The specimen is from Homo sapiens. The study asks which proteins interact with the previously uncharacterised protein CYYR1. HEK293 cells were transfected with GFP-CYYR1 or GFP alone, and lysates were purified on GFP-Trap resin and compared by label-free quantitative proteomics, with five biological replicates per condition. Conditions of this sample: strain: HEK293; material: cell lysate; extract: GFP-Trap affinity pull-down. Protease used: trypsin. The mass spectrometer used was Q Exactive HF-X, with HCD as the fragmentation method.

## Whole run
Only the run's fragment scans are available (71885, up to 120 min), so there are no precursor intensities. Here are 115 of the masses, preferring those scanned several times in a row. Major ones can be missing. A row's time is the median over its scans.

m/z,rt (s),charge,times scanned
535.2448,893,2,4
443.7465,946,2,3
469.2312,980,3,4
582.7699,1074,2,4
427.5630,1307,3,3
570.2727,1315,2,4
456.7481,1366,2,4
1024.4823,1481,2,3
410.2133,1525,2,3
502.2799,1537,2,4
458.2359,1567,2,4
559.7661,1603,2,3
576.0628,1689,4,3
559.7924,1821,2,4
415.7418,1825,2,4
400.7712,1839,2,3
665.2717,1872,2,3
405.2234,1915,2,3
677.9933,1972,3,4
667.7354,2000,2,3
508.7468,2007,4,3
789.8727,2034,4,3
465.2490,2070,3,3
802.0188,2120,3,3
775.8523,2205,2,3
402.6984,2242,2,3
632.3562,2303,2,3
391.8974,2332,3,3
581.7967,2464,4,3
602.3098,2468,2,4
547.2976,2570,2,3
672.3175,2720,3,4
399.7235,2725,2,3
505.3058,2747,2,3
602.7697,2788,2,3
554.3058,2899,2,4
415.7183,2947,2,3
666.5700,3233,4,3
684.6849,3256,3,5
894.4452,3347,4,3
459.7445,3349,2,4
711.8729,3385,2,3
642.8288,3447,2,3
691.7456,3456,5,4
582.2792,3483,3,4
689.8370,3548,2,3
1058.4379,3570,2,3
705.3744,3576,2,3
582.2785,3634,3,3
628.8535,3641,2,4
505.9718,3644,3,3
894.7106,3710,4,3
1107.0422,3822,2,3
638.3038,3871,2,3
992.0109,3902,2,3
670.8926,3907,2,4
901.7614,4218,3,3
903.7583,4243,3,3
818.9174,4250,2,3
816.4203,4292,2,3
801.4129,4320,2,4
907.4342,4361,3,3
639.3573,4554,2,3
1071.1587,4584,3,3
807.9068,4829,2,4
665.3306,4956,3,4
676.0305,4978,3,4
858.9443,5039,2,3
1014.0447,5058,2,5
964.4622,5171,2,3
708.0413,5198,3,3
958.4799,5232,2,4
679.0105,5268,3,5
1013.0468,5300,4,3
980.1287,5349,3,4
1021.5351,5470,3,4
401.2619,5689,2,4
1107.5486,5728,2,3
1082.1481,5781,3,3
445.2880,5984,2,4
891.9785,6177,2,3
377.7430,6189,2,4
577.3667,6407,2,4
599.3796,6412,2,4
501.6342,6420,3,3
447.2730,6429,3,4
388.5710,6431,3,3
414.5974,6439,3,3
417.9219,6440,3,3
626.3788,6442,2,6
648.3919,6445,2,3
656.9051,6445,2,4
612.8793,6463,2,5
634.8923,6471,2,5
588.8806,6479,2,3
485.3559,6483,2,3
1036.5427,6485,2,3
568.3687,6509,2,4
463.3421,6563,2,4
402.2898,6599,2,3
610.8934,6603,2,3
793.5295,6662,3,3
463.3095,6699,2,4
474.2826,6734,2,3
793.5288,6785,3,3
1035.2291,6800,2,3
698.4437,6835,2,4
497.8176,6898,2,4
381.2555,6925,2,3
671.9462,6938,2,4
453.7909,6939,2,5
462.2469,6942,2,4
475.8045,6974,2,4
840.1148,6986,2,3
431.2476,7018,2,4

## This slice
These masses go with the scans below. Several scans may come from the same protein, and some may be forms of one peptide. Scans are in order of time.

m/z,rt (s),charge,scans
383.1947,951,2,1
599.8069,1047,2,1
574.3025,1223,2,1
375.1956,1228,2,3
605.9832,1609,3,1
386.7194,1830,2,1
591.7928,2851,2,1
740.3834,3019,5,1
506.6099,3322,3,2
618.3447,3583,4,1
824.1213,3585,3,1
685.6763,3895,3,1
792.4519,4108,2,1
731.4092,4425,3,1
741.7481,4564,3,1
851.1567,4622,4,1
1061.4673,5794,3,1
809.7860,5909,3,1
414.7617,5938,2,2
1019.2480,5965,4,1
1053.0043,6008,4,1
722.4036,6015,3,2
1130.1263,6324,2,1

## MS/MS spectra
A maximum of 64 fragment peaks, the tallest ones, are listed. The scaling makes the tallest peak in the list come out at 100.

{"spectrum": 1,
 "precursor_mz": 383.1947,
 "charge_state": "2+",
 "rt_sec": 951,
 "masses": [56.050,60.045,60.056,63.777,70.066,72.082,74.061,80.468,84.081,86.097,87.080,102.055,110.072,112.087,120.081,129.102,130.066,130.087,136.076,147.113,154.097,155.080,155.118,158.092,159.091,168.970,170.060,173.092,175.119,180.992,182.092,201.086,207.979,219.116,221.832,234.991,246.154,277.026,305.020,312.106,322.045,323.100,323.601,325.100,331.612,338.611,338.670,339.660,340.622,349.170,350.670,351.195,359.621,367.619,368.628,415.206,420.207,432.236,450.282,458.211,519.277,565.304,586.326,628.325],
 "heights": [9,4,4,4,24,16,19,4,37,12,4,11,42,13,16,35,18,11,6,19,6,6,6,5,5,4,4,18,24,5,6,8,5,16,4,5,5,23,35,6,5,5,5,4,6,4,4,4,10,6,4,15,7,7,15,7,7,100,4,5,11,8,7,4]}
Candidate: M[+15.9949]VVASDK
Match confidence: fairly high
Lower-ranked matches: none in contention
Peak identities:
- Imm-S, 60.045
- Imm-V, 72.082
- Imm-K-NH3, 84.081
- y(1)-H2O, 129.102
- y(1)-NH3, 130.087
- y(1), 147.113
- a(2), 219.116
- y(3), 349.170
- p-CH4SO^2, 351.195
- y(4), 420.207
- y(5), 519.277

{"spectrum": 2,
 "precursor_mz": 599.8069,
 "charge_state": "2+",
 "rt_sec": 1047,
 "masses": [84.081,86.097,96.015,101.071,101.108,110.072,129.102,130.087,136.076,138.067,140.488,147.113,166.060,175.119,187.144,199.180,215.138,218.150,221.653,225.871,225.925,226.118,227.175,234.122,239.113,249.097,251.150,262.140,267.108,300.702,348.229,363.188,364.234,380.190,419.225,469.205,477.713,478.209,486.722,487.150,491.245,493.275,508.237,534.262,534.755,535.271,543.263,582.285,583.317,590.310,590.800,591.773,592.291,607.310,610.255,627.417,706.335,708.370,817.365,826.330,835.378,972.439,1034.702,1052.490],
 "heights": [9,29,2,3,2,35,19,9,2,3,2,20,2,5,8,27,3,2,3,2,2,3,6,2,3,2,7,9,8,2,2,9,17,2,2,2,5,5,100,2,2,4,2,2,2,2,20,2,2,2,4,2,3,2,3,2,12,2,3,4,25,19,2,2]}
Candidate: ILHENTQTDK
Match confidence: high
Lower-ranked matches: none in contention
Peak identities:
- Imm-K-NH3, 84.081
- Imm-L/I, 86.097
- Imm-Q, 101.071
- Imm-K, 101.108
- Imm-H, 110.072
- y(1)-H2O, 129.102
- y(1)-NH3, 130.087
- y(1), 147.113
- a(2), 199.180
- b(2), 227.175
- internal HE-CO, 239.113
- internal HE-H2O, 249.097
- internal LH, 251.150
- y(2), 262.140
- internal HE, 267.108
- y(3), 363.188
- b(3), 364.234
- internal LHE, 380.190
- y(8)-H2O^2, 477.713
- y(8)-NH3^2, 478.209
- y(8)^2, 486.722
- y(4), 491.245
- b(4), 493.275
- y(9)-H2O^2, 534.262
- y(9)-NH3^2, 534.755
- y(9)^2, 543.263
- p-H2O^2, 590.800
- y(5), 592.291
- y(6), 706.335
- b(6), 708.370
- y(7)-H2O, 817.365
- y(7), 835.378
- y(8), 972.439
- b(9), 1052.490

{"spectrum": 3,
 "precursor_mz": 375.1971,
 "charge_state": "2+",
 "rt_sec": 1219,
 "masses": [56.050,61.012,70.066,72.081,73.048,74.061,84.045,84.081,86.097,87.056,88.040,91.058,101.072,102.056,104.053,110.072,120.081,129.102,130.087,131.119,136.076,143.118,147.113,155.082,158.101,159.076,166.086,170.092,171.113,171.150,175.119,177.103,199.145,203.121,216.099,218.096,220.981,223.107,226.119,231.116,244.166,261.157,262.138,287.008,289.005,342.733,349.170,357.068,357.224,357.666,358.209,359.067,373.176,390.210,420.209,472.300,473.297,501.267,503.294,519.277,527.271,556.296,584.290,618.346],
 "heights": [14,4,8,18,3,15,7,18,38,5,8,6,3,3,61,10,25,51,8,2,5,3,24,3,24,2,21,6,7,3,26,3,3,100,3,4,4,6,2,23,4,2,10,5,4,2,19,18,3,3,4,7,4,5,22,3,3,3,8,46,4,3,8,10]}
Compared with scan 1, this peptide measures about 16.00 Da lighter. Shared peaks include scan 1's y(1), y(3), y(4) and y(5).
Candidate: MVVASDK
Match confidence: high
Lower-ranked matches: none in contention
Peak identities:
- Imm-V, 72.081
- Imm-K-NH3, 84.081
- Imm-D, 88.040
- Imm-M, 104.053
- y(1)-H2O, 129.102
- y(1)-NH3, 130.087
- internal VA-CO, 143.118
- y(1), 147.113
- internal AS, 159.076
- internal VA, 171.113
- internal VV-CO, 171.150
- internal VV, 199.145
- a(2), 203.121
- b(2), 231.116
- y(2), 262.138
- y(3), 349.170
- y(4), 420.209
- y(5)-H2O, 501.267
- y(5), 519.277
- y(6), 618.346

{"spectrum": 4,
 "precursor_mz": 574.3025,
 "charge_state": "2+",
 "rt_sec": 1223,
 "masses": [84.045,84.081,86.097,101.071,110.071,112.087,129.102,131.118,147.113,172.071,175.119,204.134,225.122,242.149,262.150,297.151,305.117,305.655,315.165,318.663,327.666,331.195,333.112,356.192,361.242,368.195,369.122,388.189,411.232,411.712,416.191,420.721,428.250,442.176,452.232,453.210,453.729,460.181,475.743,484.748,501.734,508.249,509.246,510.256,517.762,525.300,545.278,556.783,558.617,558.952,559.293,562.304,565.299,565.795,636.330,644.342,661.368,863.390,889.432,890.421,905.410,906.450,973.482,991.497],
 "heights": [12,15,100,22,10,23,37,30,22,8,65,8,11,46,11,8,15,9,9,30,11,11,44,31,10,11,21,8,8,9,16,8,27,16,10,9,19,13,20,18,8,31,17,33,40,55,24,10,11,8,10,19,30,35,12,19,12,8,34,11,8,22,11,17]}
Candidate: IQNMVSSGRR
Match confidence: high
Lower-ranked matches: none in contention
Peak identities:
- Imm-Q-NH3, 84.045
- Imm-L/I, 86.097
- Imm-Q, 101.071
- Imm-R-NH3, 112.087
- y(1), 175.119
- b(2)-NH3, 225.122
- b(2), 242.149
- y(6)^2, 331.195
- b(3), 356.192
- y(8)^2, 453.729
- y(9)-NH3^2, 509.246
- y(9)^2, 517.762
- y(5)-NH3, 545.278
- y(5), 562.304
- p-H2O^2, 565.299
- p-NH3^2, 565.795
- y(6)-NH3, 644.342
- y(6), 661.368
- y(8)-NH3, 889.432
- y(8), 906.450
- b(9), 973.482

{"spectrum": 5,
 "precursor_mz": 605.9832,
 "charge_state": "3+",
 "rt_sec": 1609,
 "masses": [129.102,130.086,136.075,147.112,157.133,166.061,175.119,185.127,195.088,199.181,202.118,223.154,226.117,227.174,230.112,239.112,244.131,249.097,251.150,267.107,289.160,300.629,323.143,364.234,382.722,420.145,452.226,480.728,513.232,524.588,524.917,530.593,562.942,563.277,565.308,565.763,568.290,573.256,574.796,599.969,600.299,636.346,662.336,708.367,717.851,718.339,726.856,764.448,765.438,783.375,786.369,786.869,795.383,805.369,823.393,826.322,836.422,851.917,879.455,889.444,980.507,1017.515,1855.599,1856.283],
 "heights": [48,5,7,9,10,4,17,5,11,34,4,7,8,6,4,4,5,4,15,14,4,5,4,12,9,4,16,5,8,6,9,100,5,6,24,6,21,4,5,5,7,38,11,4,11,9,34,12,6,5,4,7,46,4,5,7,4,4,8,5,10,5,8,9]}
Compared with scan 2, the neutral mass is about 617.33 Da heavier. Recurring here: that scan's b(2), b(3) and b(6). Shifted by that mass, divided by the ion's charge: that scan's y(1) to 764.448 (y(6) here), y(2) to 879.455 (y(7) here), y(3) to 980.507 (y(8) here), y(8)^2 to 795.383 (y(13)^2 here), y(9)^2 to 851.917 (y(14)^2 here).
Candidate: ILHENTQTDKALYNR
Match confidence: high
Lower-ranked matches: none in contention
Peak identities:
- Imm-Y, 136.075
- internal AL-CO, 157.133
- y(1), 175.119
- internal AL, 185.127
- a(2), 199.181
- internal TQ-CO, 202.118
- internal LH-CO, 223.154
- b(2), 227.174
- internal TQ, 230.112
- internal HE-CO, 239.112
- internal DK, 244.131
- internal HE-H2O, 249.097
- internal LH, 251.150
- internal HE, 267.107
- y(2), 289.160
- b(3), 364.234
- y(6)^2, 382.722
- y(3), 452.226
- y(13)^3, 530.593
- y(4), 565.308
- y(14)^3, 568.290
- p-H2O^3, 599.969
- p-NH3^3, 600.299
- y(5), 636.346
- y(11)^2, 662.336
- b(6), 708.367
- y(12)-H2O^2, 717.851
- y(12)-NH3^2, 718.339
- y(12)^2, 726.856
- y(6), 764.448
- y(13)-H2O^2, 786.369
- y(13)-NH3^2, 786.869
- y(13)^2, 795.383
- b(7), 836.422
- y(14)^2, 851.917
- y(7), 879.455
- y(8), 980.507

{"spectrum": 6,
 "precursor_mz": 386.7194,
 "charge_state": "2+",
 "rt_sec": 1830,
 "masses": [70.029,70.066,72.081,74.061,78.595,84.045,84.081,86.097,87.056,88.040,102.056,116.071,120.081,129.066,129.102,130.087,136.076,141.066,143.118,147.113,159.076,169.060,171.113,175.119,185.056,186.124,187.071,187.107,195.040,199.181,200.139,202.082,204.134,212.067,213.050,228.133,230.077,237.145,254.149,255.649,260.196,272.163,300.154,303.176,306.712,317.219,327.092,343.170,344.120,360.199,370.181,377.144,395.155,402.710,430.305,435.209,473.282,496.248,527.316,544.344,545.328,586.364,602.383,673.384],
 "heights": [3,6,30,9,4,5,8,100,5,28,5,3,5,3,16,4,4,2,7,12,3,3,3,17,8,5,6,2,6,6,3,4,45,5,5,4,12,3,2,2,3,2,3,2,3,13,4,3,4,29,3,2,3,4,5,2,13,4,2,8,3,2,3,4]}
Candidate: EGLLGQR
Match confidence: high
Lower-ranked matches: none in contention
Peak identities:
- Imm-E-H2O, 84.045
- Imm-L/I, 86.097
- a(1), 102.056
- a(2), 159.076
- b(2)-H2O, 169.060
- y(1), 175.119
- b(2), 187.071
- y(4)^2, 237.145
- a(3), 272.163
- b(3), 300.154
- y(2), 303.176
- y(3)-NH3, 343.170
- y(3), 360.199
- y(4), 473.282
- y(5), 586.364

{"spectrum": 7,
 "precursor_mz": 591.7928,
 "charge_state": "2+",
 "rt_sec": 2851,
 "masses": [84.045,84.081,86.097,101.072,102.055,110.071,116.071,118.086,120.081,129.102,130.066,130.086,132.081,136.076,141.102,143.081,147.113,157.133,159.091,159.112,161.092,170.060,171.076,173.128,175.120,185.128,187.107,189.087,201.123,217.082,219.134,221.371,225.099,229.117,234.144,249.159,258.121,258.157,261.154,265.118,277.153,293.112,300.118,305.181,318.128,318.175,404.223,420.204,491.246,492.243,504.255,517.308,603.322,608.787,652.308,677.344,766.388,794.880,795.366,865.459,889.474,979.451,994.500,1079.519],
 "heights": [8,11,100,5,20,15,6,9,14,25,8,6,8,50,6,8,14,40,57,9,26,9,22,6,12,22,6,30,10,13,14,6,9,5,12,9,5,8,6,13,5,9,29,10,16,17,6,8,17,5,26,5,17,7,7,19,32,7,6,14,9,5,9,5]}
Candidate: TSEVYVWGGGK
Match confidence: high
Lower-ranked matches: none in contention
Peak identities:
- Imm-E-H2O, 84.045
- Imm-K-NH3, 84.081
- Imm-E, 102.055
- y(1)-H2O, 129.102
- y(1)-NH3, 130.086
- Imm-Y, 136.076
- y(1), 147.113
- Imm-W, 159.091
- a(2), 161.092
- b(2)-H2O, 171.076
- y(2)-NH3, 187.107
- b(2), 189.087
- internal EV-CO, 201.123
- internal SE, 217.082
- internal EV, 229.117
- y(3), 261.154
- b(3)-H2O, 300.118
- b(3), 318.128
- y(4), 318.175
- y(5), 504.255
- y(6), 603.322
- y(7), 766.388
- y(8), 865.459
- b(9), 979.451
- y(9), 994.500
Further peaks fit a co-eluting peptide: LAWVSHDSTVSVADASK [z=3] - b(2) 185.128, y(2) 234.144, y(3) 305.181, y(5) 491.246, y(7) 677.344, y(11) 1079.519

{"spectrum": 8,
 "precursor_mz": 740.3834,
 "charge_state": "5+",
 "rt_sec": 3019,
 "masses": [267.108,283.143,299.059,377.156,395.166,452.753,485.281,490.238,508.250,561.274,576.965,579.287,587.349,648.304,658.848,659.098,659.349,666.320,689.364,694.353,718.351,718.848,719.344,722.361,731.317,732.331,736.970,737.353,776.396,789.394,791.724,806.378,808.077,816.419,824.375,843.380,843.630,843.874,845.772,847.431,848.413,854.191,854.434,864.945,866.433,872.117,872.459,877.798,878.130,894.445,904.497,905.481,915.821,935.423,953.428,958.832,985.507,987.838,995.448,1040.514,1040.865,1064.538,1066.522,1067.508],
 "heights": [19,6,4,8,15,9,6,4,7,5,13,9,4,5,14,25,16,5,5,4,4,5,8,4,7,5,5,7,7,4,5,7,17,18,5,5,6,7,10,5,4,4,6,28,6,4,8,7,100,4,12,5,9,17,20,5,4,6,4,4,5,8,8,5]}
Candidate: EHQLASASELPLGSRPAPQPPVPRPEHCEGAAAGLK
Match confidence: fairly high
Lower-ranked matches: none in contention
Peak identities:
- b(2), 267.108
- b(3)-H2O, 377.156
- b(3), 395.166
- b(4)-H2O, 490.238
- b(4), 508.250
- b(5)-H2O, 561.274
- y(17)^3, 576.965
- b(5), 579.287
- y(7), 587.349
- b(6)-H2O, 648.304
- b(6), 666.320
- y(14)^2, 718.351
- y(14)^2 M+1, 718.848
- b(7)-H2O, 719.344
- p-NH3^5, 736.970
- b(7), 737.353
- b(8)-H2O, 806.378
- y(24)^3, 808.077
- y(16)^2, 816.419
- b(8), 824.375
- y(25)^3, 845.772
- y(17)^2, 864.945
- y(26)^3, 878.130
- y(27)^3, 915.821
- b(9)-H2O, 935.423
- b(9), 953.428
- y(28)^3, 958.832
- b(19)^2, 985.507
- y(29)^3, 987.838
- b(10), 1066.522

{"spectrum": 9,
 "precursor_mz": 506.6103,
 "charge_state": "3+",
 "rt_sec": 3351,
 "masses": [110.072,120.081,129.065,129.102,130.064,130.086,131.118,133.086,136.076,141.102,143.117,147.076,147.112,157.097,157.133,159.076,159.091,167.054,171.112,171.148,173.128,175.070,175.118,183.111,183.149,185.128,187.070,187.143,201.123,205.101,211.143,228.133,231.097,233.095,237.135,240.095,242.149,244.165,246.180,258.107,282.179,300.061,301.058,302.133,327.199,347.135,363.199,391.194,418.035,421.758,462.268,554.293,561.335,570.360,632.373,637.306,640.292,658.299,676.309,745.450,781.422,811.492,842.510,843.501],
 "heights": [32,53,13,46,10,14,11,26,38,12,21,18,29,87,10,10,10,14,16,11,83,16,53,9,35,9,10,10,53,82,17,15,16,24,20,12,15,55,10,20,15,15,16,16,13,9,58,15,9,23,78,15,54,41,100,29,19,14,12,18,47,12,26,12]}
Candidate: SSTVTEAPIAVVTSR
Match confidence: high
Lower-ranked matches: none in contention
Peak identities:
- a(2), 147.076
- b(2), 175.070
- y(1), 175.118
- b(3)-H2O, 258.107
- internal API, 282.179
- internal TEA, 302.133
- y(3), 363.199
- y(8)^2, 421.758
- y(4), 462.268
- y(5), 561.335
- y(6), 632.373
- b(7)-H2O, 658.299
- b(7), 676.309
- y(7), 745.450
- y(8), 842.510

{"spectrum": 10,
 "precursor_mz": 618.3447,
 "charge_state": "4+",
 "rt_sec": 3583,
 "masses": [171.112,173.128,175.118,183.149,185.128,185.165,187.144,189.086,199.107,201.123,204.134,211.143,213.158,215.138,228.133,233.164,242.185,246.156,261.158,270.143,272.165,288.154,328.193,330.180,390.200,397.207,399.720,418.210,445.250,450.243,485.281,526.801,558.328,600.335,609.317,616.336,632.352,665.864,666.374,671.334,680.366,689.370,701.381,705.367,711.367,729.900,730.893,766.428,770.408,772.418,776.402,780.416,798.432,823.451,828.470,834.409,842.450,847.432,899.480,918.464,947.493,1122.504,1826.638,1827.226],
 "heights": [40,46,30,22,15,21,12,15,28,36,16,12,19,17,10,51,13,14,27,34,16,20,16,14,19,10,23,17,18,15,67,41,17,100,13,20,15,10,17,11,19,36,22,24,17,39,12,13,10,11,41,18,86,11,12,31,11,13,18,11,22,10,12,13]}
Candidate: LKDQADGKYVLVAGITPTPLGEGK
Match confidence: high
Lower-ranked matches: none in contention
Peak identities:
- y(2), 204.134
- internal VAG, 228.133
- b(2), 242.185
- b(5)-NH3^2, 270.143
- y(4), 390.200
- internal TPTP, 397.207
- y(8)^2, 399.720
- y(9)^2, 450.243
- y(6), 600.335
- b(11)^2, 616.336
- b(12)^2, 665.864
- b(6), 671.334
- y(7), 701.381
- b(14)^2, 729.900
- y(8)-H2O, 780.416
- y(8), 798.432
- y(9), 899.480

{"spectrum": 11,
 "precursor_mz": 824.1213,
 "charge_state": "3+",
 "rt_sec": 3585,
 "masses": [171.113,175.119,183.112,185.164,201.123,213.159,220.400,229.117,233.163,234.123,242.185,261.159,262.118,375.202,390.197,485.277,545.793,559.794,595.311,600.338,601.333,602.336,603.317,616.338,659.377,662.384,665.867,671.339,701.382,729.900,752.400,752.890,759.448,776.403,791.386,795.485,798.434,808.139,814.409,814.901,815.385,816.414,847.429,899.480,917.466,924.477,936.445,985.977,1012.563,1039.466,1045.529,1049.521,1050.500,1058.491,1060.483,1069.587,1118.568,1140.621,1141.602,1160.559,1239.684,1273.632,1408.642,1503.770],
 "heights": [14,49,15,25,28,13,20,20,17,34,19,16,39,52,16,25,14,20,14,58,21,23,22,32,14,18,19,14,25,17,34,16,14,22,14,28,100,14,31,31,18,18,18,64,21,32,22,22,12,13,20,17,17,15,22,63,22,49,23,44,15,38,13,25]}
The same neutral mass as scan 10, at another charge and at about the same time. Shared peaks include that scan's b(11)^2, b(12)^2, b(14)^2, y(4), y(6), y(7), y(8) and y(9).
Candidate: LKDQADGKYVLVAGITPTPLGEGK
Match confidence: high
Lower-ranked matches: none in contention
Peak identities:
- b(2), 242.185
- y(4), 390.197
- b(4), 485.277
- b(10)^2, 559.794
- internal PTPLGE, 595.311
- y(6), 600.338
- b(11)^2, 616.338
- b(12)^2, 665.867
- b(6), 671.339
- y(7), 701.382
- b(14)^2, 729.900
- y(8), 798.434
- y(9), 899.480
- y(10), 1012.563
- y(11), 1069.587
- b(10), 1118.568
- y(12), 1140.621
- y(13), 1239.684
Further peaks fit a co-eluting peptide: NFILDQTNVSAAAQR [z=2] - y(1) 175.119, b(2) 262.118, b(3) 375.202, y(6) 603.317, b(9) 1045.529, y(11) 1160.559

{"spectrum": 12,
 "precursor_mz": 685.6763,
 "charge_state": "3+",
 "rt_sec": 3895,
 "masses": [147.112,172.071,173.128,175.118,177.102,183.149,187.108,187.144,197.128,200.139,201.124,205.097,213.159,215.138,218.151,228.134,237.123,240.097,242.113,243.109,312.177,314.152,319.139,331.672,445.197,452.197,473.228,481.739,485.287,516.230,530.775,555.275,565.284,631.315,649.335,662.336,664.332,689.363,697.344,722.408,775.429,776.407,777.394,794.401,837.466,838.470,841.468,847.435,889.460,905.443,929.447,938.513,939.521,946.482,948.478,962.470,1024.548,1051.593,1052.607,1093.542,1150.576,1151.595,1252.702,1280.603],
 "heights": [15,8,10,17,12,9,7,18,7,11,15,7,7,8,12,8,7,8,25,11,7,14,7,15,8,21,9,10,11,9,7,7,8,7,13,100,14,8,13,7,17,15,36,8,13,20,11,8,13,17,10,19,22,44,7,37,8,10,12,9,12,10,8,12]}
Candidate: IDRYTQQGFGNLPICMAK
Match confidence: high
Lower-ranked matches: none in contention
Peak identities:
- y(1), 147.112
- internal GN, 172.071
- internal GF-CO, 177.102
- y(2)-H2O, 200.139
- a(2), 201.124
- internal GF, 205.097
- y(2), 218.151
- internal NL, 228.134
- internal PIC, 314.152
- internal FGN, 319.139
- y(6)^2, 331.672
- internal PICM, 445.197
- y(4), 452.197
- b(8)-NH3^2, 473.228
- b(8)^2, 481.739
- internal PICMA, 516.230
- b(9)^2, 555.275
- y(5), 565.284
- b(5)-H2O, 631.315
- b(5), 649.335
- y(6), 662.336
- b(12)^2, 697.344
- y(7), 775.429
- b(6), 777.394
- y(8), 889.460
- b(7), 905.443
- y(9)-NH3, 929.447
- y(9), 946.482
- b(8), 962.470
- y(10), 1093.542
- y(11), 1150.576
- b(11), 1280.603

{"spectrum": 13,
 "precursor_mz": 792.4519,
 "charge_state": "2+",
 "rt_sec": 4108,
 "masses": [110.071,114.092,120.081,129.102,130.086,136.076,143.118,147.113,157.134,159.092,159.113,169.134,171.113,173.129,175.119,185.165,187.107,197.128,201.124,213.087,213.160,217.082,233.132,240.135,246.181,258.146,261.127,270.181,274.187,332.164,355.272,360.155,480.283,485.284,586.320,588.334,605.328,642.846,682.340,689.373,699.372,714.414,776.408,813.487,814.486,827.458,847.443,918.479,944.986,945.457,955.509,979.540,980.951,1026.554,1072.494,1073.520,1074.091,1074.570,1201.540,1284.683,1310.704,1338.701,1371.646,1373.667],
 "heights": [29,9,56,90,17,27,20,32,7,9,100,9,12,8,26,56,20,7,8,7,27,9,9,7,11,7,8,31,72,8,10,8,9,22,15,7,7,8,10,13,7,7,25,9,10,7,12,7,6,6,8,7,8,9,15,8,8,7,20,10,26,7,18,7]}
Candidate: GVPRDFILPISDVR
Match confidence: low
Lower-ranked matches: none in contention
Peak identities:
- Imm-F, 120.081
- a(2), 129.102
- y(1), 175.119
- y(2), 274.187
- y(12)^2, 714.414
- b(12), 1310.704
Further peaks fit a co-eluting peptide: VIGIECSSISDYAVK [z=2] - y(1) 147.113, b(2) 213.160, y(2) 246.181, b(3) 270.181, y(4) 480.283, y(6) 682.340, y(10) 1072.494, y(11) 1201.540, y(13) 1371.646

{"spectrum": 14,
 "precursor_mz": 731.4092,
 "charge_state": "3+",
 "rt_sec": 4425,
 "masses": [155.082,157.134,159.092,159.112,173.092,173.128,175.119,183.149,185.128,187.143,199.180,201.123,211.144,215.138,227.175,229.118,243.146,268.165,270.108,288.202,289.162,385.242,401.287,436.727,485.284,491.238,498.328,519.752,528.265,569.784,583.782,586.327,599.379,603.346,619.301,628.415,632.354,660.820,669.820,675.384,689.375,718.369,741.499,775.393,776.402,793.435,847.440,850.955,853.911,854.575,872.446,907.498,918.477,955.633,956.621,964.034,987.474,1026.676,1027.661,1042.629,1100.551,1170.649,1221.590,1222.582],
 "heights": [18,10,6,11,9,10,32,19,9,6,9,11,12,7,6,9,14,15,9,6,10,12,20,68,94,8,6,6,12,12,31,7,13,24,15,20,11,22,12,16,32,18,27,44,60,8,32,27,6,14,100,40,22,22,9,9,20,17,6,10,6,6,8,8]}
Candidate: TATLRHDADGQATLLNLLLR
Match confidence: high
Lower-ranked matches: none in contention
Peak identities:
- b(2)-H2O, 155.082
- b(2), 173.092
- y(1), 175.119
- y(2), 288.202
- y(3), 401.287
- b(9)^2, 491.238
- b(10)^2, 519.752
- b(11)^2, 583.782
- b(12)^2, 619.301
- y(5), 628.415
- b(13)-H2O^2, 660.820
- b(13)^2, 669.820
- y(6), 741.499
- y(7), 854.575
- y(8), 955.633
- y(9), 1026.676

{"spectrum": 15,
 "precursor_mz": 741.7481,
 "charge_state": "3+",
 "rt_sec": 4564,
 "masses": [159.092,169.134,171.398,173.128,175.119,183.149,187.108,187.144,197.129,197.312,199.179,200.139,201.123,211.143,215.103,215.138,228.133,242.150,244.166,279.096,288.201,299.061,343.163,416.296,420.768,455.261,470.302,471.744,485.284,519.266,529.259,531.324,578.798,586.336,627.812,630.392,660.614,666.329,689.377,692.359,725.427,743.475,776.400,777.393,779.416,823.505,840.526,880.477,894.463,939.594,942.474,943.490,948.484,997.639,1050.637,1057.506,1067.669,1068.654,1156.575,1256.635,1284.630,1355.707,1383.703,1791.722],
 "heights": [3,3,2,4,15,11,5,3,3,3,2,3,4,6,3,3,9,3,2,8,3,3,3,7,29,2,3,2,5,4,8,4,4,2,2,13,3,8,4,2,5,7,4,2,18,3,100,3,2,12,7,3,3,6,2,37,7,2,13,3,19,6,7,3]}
Candidate: SRFQFLYDVQVPIVDKIR
Match confidence: high
Lower-ranked matches: none in contention
Peak identities:
- internal VP-CO, 169.134
- y(1), 175.119
- internal PI-CO, 183.149
- internal DV-CO, 187.108
- internal VP, 197.129
- y(3)-NH3^2, 200.139
- internal PI, 211.143
- internal DV, 215.103
- internal VQ, 228.133
- internal YD, 279.096
- y(2), 288.201
- internal DVQ, 343.163
- y(3), 416.296
- y(7)^2, 420.768
- y(8)^2, 470.302
- b(7)^2, 471.744
- b(4), 519.266
- b(8)^2, 529.259
- y(4), 531.324
- b(9)^2, 578.798
- y(5), 630.392
- b(5), 666.329
- b(11)^2, 692.359
- y(6), 743.475
- b(6), 779.416
- y(7)-NH3, 823.505
- y(7), 840.526
- y(8), 939.594
- b(7), 942.474
- y(9)-NH3, 1050.637
- b(8), 1057.506
- b(9), 1156.575
- a(10), 1256.635
- b(10), 1284.630
- a(11), 1355.707
- b(11), 1383.703

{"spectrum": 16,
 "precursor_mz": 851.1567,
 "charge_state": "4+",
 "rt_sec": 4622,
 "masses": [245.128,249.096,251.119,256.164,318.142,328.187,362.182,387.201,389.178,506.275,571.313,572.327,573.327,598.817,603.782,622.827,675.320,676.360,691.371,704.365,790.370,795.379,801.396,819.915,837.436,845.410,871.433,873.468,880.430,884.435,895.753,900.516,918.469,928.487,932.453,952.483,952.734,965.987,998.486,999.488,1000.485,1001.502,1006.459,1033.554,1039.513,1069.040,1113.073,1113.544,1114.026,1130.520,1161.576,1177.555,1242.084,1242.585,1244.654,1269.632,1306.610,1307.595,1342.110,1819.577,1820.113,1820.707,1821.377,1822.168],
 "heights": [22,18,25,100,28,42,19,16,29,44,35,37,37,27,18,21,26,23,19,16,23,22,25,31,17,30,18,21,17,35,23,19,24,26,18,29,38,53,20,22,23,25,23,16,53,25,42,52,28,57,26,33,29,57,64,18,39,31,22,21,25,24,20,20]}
Candidate: AALMFANAEEEFFYEEQGKPEVLGGPDTRR
Match confidence: fairly high
Lower-ranked matches: none in contention
Peak identities:
- b(3), 256.164
- b(4), 387.201
- y(11)^2, 598.817
- y(13)^2, 691.371
- b(8), 790.370
- y(15)^2, 819.915
- y(16)^2, 884.435
- y(17)^2, 965.987
- y(18)^2, 1039.513
- y(19)^2, 1113.073
- y(20)^2, 1177.555
- y(21)^2, 1242.084
- y(21)^2 M+1, 1242.585
- y(22)^2, 1306.610
- y(23)^2, 1342.110

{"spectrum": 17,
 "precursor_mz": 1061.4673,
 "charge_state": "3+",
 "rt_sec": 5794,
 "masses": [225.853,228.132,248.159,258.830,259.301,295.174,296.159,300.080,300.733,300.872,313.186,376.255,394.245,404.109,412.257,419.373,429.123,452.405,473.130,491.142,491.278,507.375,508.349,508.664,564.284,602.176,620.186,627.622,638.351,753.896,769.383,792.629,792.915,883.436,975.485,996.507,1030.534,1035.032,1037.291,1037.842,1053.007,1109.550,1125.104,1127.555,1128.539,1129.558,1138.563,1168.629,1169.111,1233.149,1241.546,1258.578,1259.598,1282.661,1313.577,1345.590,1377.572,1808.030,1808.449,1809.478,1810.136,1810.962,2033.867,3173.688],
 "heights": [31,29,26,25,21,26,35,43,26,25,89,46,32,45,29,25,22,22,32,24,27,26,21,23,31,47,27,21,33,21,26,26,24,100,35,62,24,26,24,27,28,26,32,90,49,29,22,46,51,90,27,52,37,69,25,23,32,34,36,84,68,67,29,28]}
Candidate: [-17.0265]-QALVNCNWSSFNDETCLM[+15.9949]MINMFDKTK
Match confidence: fairly high
Lower-ranked matches: none in contention
Peak identities:
- y(2), 248.159
- b(3), 296.159
- y(3), 376.255
- y(4), 491.278
- y(9)^2, 564.284
- y(5), 638.351
- y(6), 769.383
- y(7), 883.436
- y(8), 996.507
- y(9)-H2O, 1109.550
- y(9), 1127.555

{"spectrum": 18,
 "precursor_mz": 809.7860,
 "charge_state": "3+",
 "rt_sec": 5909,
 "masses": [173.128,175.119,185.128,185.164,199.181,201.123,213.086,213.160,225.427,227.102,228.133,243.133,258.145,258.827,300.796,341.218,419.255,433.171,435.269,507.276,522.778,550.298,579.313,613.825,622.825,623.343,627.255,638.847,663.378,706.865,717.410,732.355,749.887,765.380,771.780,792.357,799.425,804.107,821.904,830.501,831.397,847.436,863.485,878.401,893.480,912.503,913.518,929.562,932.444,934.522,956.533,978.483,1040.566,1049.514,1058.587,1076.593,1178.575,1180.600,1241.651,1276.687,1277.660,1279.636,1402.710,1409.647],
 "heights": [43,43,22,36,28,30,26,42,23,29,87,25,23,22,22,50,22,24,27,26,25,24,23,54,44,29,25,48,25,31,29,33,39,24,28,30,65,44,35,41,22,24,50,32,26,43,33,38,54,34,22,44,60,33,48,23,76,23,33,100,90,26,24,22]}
Candidate: DSIVREVIQNSKEVLSLLQEK
Match confidence: fairly high
Lower-ranked matches: none in contention
Peak identities:
- y(2)-H2O, 258.145
- y(6), 717.410
- b(13)^2, 749.887
- b(7), 799.425
- p-NH3^3, 804.107
- y(7), 830.501
- b(8), 912.503
- y(8), 929.562
- b(9), 1040.566
- b(19)^2, 1076.593
- b(11), 1241.651

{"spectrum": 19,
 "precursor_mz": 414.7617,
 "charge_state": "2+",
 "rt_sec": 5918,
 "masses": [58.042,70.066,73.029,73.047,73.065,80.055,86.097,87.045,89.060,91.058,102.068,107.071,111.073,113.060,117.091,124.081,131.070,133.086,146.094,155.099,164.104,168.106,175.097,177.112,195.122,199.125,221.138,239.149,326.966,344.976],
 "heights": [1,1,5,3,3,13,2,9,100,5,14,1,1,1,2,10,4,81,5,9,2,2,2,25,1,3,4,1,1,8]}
Candidate: unassigned

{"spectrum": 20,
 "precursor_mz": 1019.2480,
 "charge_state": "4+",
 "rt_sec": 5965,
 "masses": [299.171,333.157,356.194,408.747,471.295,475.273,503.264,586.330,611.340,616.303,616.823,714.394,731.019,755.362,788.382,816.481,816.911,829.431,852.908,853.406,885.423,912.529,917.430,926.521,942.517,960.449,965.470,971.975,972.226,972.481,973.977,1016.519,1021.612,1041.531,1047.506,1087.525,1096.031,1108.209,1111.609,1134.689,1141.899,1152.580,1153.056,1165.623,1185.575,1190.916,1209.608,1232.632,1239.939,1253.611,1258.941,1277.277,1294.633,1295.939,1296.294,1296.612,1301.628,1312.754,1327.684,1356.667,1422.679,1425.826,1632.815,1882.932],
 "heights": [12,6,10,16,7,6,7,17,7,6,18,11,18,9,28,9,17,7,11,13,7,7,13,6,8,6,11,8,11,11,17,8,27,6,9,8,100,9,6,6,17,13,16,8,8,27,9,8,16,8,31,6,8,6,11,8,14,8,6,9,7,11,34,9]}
Candidate: AVQGFFTSNNATRDFLLPFLEEPMDTEADLQFRPR via the M+1 peak
Match confidence: low
Lower-ranked matches: AVQGFFTSN[+0.9840]NATRDFLLPFLEEPMDTEADLQFRPR [very low]; AVQGFFTSNN[+0.9840]ATRDFLLPFLEEPMDTEADLQFRPR [very low]
Peak identities for the leading candidate:
- b(3), 299.171
- internal QGF, 333.157
- b(4), 356.194
- y(6)^2, 408.747
- internal FLLP, 471.295
- b(5), 503.264
- internal PFLEE, 616.303
- y(10)^2, 616.823
- y(18)^3, 731.019
- b(14)^2, 755.362
- y(13)^2, 788.382
- y(6), 816.481
- y(14)^2, 852.908
- y(14)^2 M+1, 853.406
- b(16)^2, 885.423
- y(15)^2, 917.430
- y(16)-NH3^2, 965.470
- y(16)^2, 973.977
- y(17)^2, 1047.506
- y(18)-NH3^2, 1087.525
- y(18)^2, 1096.031
- y(28)^3, 1108.209
- y(29)^3, 1141.899
- y(19)^2, 1152.580
- y(30)^3, 1190.916
- y(10), 1232.632
- y(31)^3, 1239.939
- y(32)^3, 1258.941
- y(33)^3, 1301.628
- b(17), 1882.932

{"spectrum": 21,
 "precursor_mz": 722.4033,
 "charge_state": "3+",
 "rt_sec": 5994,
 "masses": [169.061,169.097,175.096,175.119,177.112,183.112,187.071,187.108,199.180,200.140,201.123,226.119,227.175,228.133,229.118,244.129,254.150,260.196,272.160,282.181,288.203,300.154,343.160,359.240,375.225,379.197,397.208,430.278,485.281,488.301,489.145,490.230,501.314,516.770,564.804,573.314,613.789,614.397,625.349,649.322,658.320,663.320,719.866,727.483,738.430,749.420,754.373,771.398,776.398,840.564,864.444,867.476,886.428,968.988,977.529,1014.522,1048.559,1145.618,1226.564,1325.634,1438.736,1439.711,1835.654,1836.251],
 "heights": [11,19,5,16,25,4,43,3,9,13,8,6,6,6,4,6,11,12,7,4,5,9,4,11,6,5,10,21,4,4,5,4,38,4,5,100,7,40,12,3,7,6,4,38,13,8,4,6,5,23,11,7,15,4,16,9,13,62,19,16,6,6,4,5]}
Candidate: IHFGGLIEEDDVILLAAALR
Match confidence: high
Lower-ranked matches: none in contention
Peak identities:
- y(1), 175.119
- internal GGL, 228.133
- y(2), 288.203
- y(3), 359.240
- y(4), 430.278
- internal EEDD, 489.145
- y(5), 501.314
- b(11)^2, 613.789
- y(6), 614.397
- b(6), 625.349
- b(12)^2, 663.320
- b(13)^2, 719.866
- y(7), 727.483
- b(7), 738.430
- b(14)^2, 776.398
- y(8), 840.564
- b(8), 867.476
- b(11), 1226.564
- b(12), 1325.634
- b(13), 1438.736

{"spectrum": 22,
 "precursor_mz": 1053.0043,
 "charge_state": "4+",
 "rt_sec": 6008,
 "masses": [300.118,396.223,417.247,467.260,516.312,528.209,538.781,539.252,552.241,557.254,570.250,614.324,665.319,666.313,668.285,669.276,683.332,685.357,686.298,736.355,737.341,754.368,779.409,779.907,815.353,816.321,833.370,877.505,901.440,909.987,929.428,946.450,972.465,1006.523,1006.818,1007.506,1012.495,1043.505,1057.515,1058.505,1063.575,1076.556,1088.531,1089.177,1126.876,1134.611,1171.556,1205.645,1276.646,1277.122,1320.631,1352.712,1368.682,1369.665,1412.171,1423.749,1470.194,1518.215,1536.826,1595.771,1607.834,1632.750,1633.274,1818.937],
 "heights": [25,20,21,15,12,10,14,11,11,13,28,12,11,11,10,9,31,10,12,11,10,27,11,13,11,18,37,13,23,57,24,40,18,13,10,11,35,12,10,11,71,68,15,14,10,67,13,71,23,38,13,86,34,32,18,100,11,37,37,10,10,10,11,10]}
Candidate: ELENAEFIPMPDSPSPLSAAFSESEKDTLPYEELQGLK
Match confidence: fairly high
Lower-ranked matches: none in contention
Peak identities:
- internal PDS, 300.118
- internal PMPDS, 528.209
- y(9)^2, 538.781
- b(5)-H2O, 539.252
- b(5), 557.254
- b(6)-H2O, 668.285
- b(6)-NH3, 669.276
- b(6), 686.298
- b(7)-H2O, 815.353
- b(7), 833.370
- b(8)-NH3, 929.428
- b(8), 946.450
- y(28)^3, 1012.495
- b(9), 1043.505
- y(9), 1076.556
- y(30)^3, 1088.531
- y(21)^2, 1171.556
- y(23)^2, 1276.646
- y(25)^2, 1368.682
- y(28)^2, 1518.215
Further peaks fit a co-eluting peptide: SAEPNALAFAAGETFLVLER [z=2] - y(3) 417.247, y(4) 516.312, b(6) 570.250, b(7) 683.332, b(8) 754.368, b(9) 901.440, y(9) 1063.575, y(10) 1134.611, y(11) 1205.645, y(12) 1352.712, y(13) 1423.749

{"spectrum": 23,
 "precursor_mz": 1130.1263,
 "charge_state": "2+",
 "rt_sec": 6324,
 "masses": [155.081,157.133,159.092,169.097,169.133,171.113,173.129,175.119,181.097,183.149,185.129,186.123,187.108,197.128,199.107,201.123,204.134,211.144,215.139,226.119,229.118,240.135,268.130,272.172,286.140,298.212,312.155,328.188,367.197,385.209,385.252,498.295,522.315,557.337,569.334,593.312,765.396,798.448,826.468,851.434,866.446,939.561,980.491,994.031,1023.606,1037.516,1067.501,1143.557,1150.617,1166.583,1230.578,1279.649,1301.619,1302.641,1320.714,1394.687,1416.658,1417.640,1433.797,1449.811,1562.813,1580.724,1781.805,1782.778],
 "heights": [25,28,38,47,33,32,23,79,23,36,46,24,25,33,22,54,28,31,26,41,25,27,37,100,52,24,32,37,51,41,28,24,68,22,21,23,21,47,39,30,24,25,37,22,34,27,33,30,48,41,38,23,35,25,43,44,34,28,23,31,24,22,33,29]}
Candidate: AVDVLAKEIGLLADEIEIYGK
Match confidence: high
Lower-ranked matches: none in contention
Peak identities:
- b(2), 171.113
- y(2)-H2O, 186.123
- y(2)-NH3, 187.108
- y(2), 204.134
- b(3)-H2O, 268.130
- b(3), 286.140
- internal LLA, 298.212
- internal DVL, 328.188
- y(3), 367.197
- b(4), 385.209
- b(5), 498.295
- b(6), 569.334
- b(8), 826.468
- b(9), 939.561
- y(9), 1037.516
- y(10), 1150.617
- y(12), 1320.714
- y(13), 1433.797
- y(14), 1562.813
Further peaks fit a co-eluting peptide: KSLIDMYSEVLDVLSDYDASYNTQDHLPR [z=3] - y(1) 175.119, y(2) 272.172, y(4) 522.315, b(7) 851.434, y(7) 866.446, y(8) 980.491, y(9) 1143.557, b(10) 1166.583, y(11) 1301.619, b(12) 1394.687, y(12) 1416.658

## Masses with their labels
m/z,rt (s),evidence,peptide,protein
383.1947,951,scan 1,M[+15.9949]VVASDK,MTHFD1L
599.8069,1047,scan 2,ILHENTQTDK,MTHFD1L
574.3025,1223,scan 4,IQNMVSSGRR,MTHFD1L
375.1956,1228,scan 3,MVVASDK,MTHFD1L
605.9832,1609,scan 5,ILHENTQTDKALYNR,MTHFD1L
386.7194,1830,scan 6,EGLLGQR,MTHFD1L
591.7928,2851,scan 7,TSEVYVWGGGK,NEK9
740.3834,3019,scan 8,EHQLASASELPLGSRPAPQPPVPRPEHCEGAAAGLK,ZNRD2
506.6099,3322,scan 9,SSTVTEAPIAVVTSR,NEK9
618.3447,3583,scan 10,LKDQADGKYVLVAGITPTPLGEGK,MTHFD1L
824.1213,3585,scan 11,LKDQADGKYVLVAGITPTPLGEGK,MTHFD1L
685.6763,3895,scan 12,IDRYTQQGFGNLPICMAK,MTHFD1L
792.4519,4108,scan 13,GVPRDFILPISDVR (uncertain),"MTHFD1L, if the peptide is right"
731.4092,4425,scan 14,TATLRHDADGQATLLNLLLR,PSMD3
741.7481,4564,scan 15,SRFQFLYDVQVPIVDKIR,MTHFD1L
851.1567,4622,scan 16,AALMFANAEEEFFYEEQGKPEVLGGPDTRR,BCCIP (or a close relative)
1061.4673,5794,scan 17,[-17.0265]-QALVNCNWSSFNDETCLM[+15.9949]MINMFDKTK,PEF1
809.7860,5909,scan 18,DSIVREVIQNSKEVLSLLQEK,MTHFD1L
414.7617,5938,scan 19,unknown,-
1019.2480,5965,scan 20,AVQGFFTSNNATRDFLLPFLEEPMDTEADLQFRPR via the M+1 peak (only a guess),"PSMD3, if the peptide is right"
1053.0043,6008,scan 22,ELENAEFIPMPDSPSPLSAAFSESEKDTLPYEELQGLK,NEK9
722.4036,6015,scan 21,IHFGGLIEEDDVILLAAALR,MTHFD1L
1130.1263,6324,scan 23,AVDVLAKEIGLLADEIEIYGK,MTHFD1L

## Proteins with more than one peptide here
- Scans 1, 2, 3, 4, 5, 6, 10, 11, 12, 15, 18, 21 and 23: 11 peptides of Monofunctional C1-tetrahydrofolate synthase, mitochondrial (MTHFD1L, Q6UB35). These scans cover residues 44-50, 72-92, 307-336, 373-393, 406-429, 507-521, 632-638, 853-870 and 892-909 of its 978 residues. Scan 13 may belong here too.
- Scans 7, 9 and 22: 3 peptides of Serine/threonine-protein kinase Nek9 (NEK9, Q8TD19). These scans cover residues 331-356 and 815-852 of its 979 residues.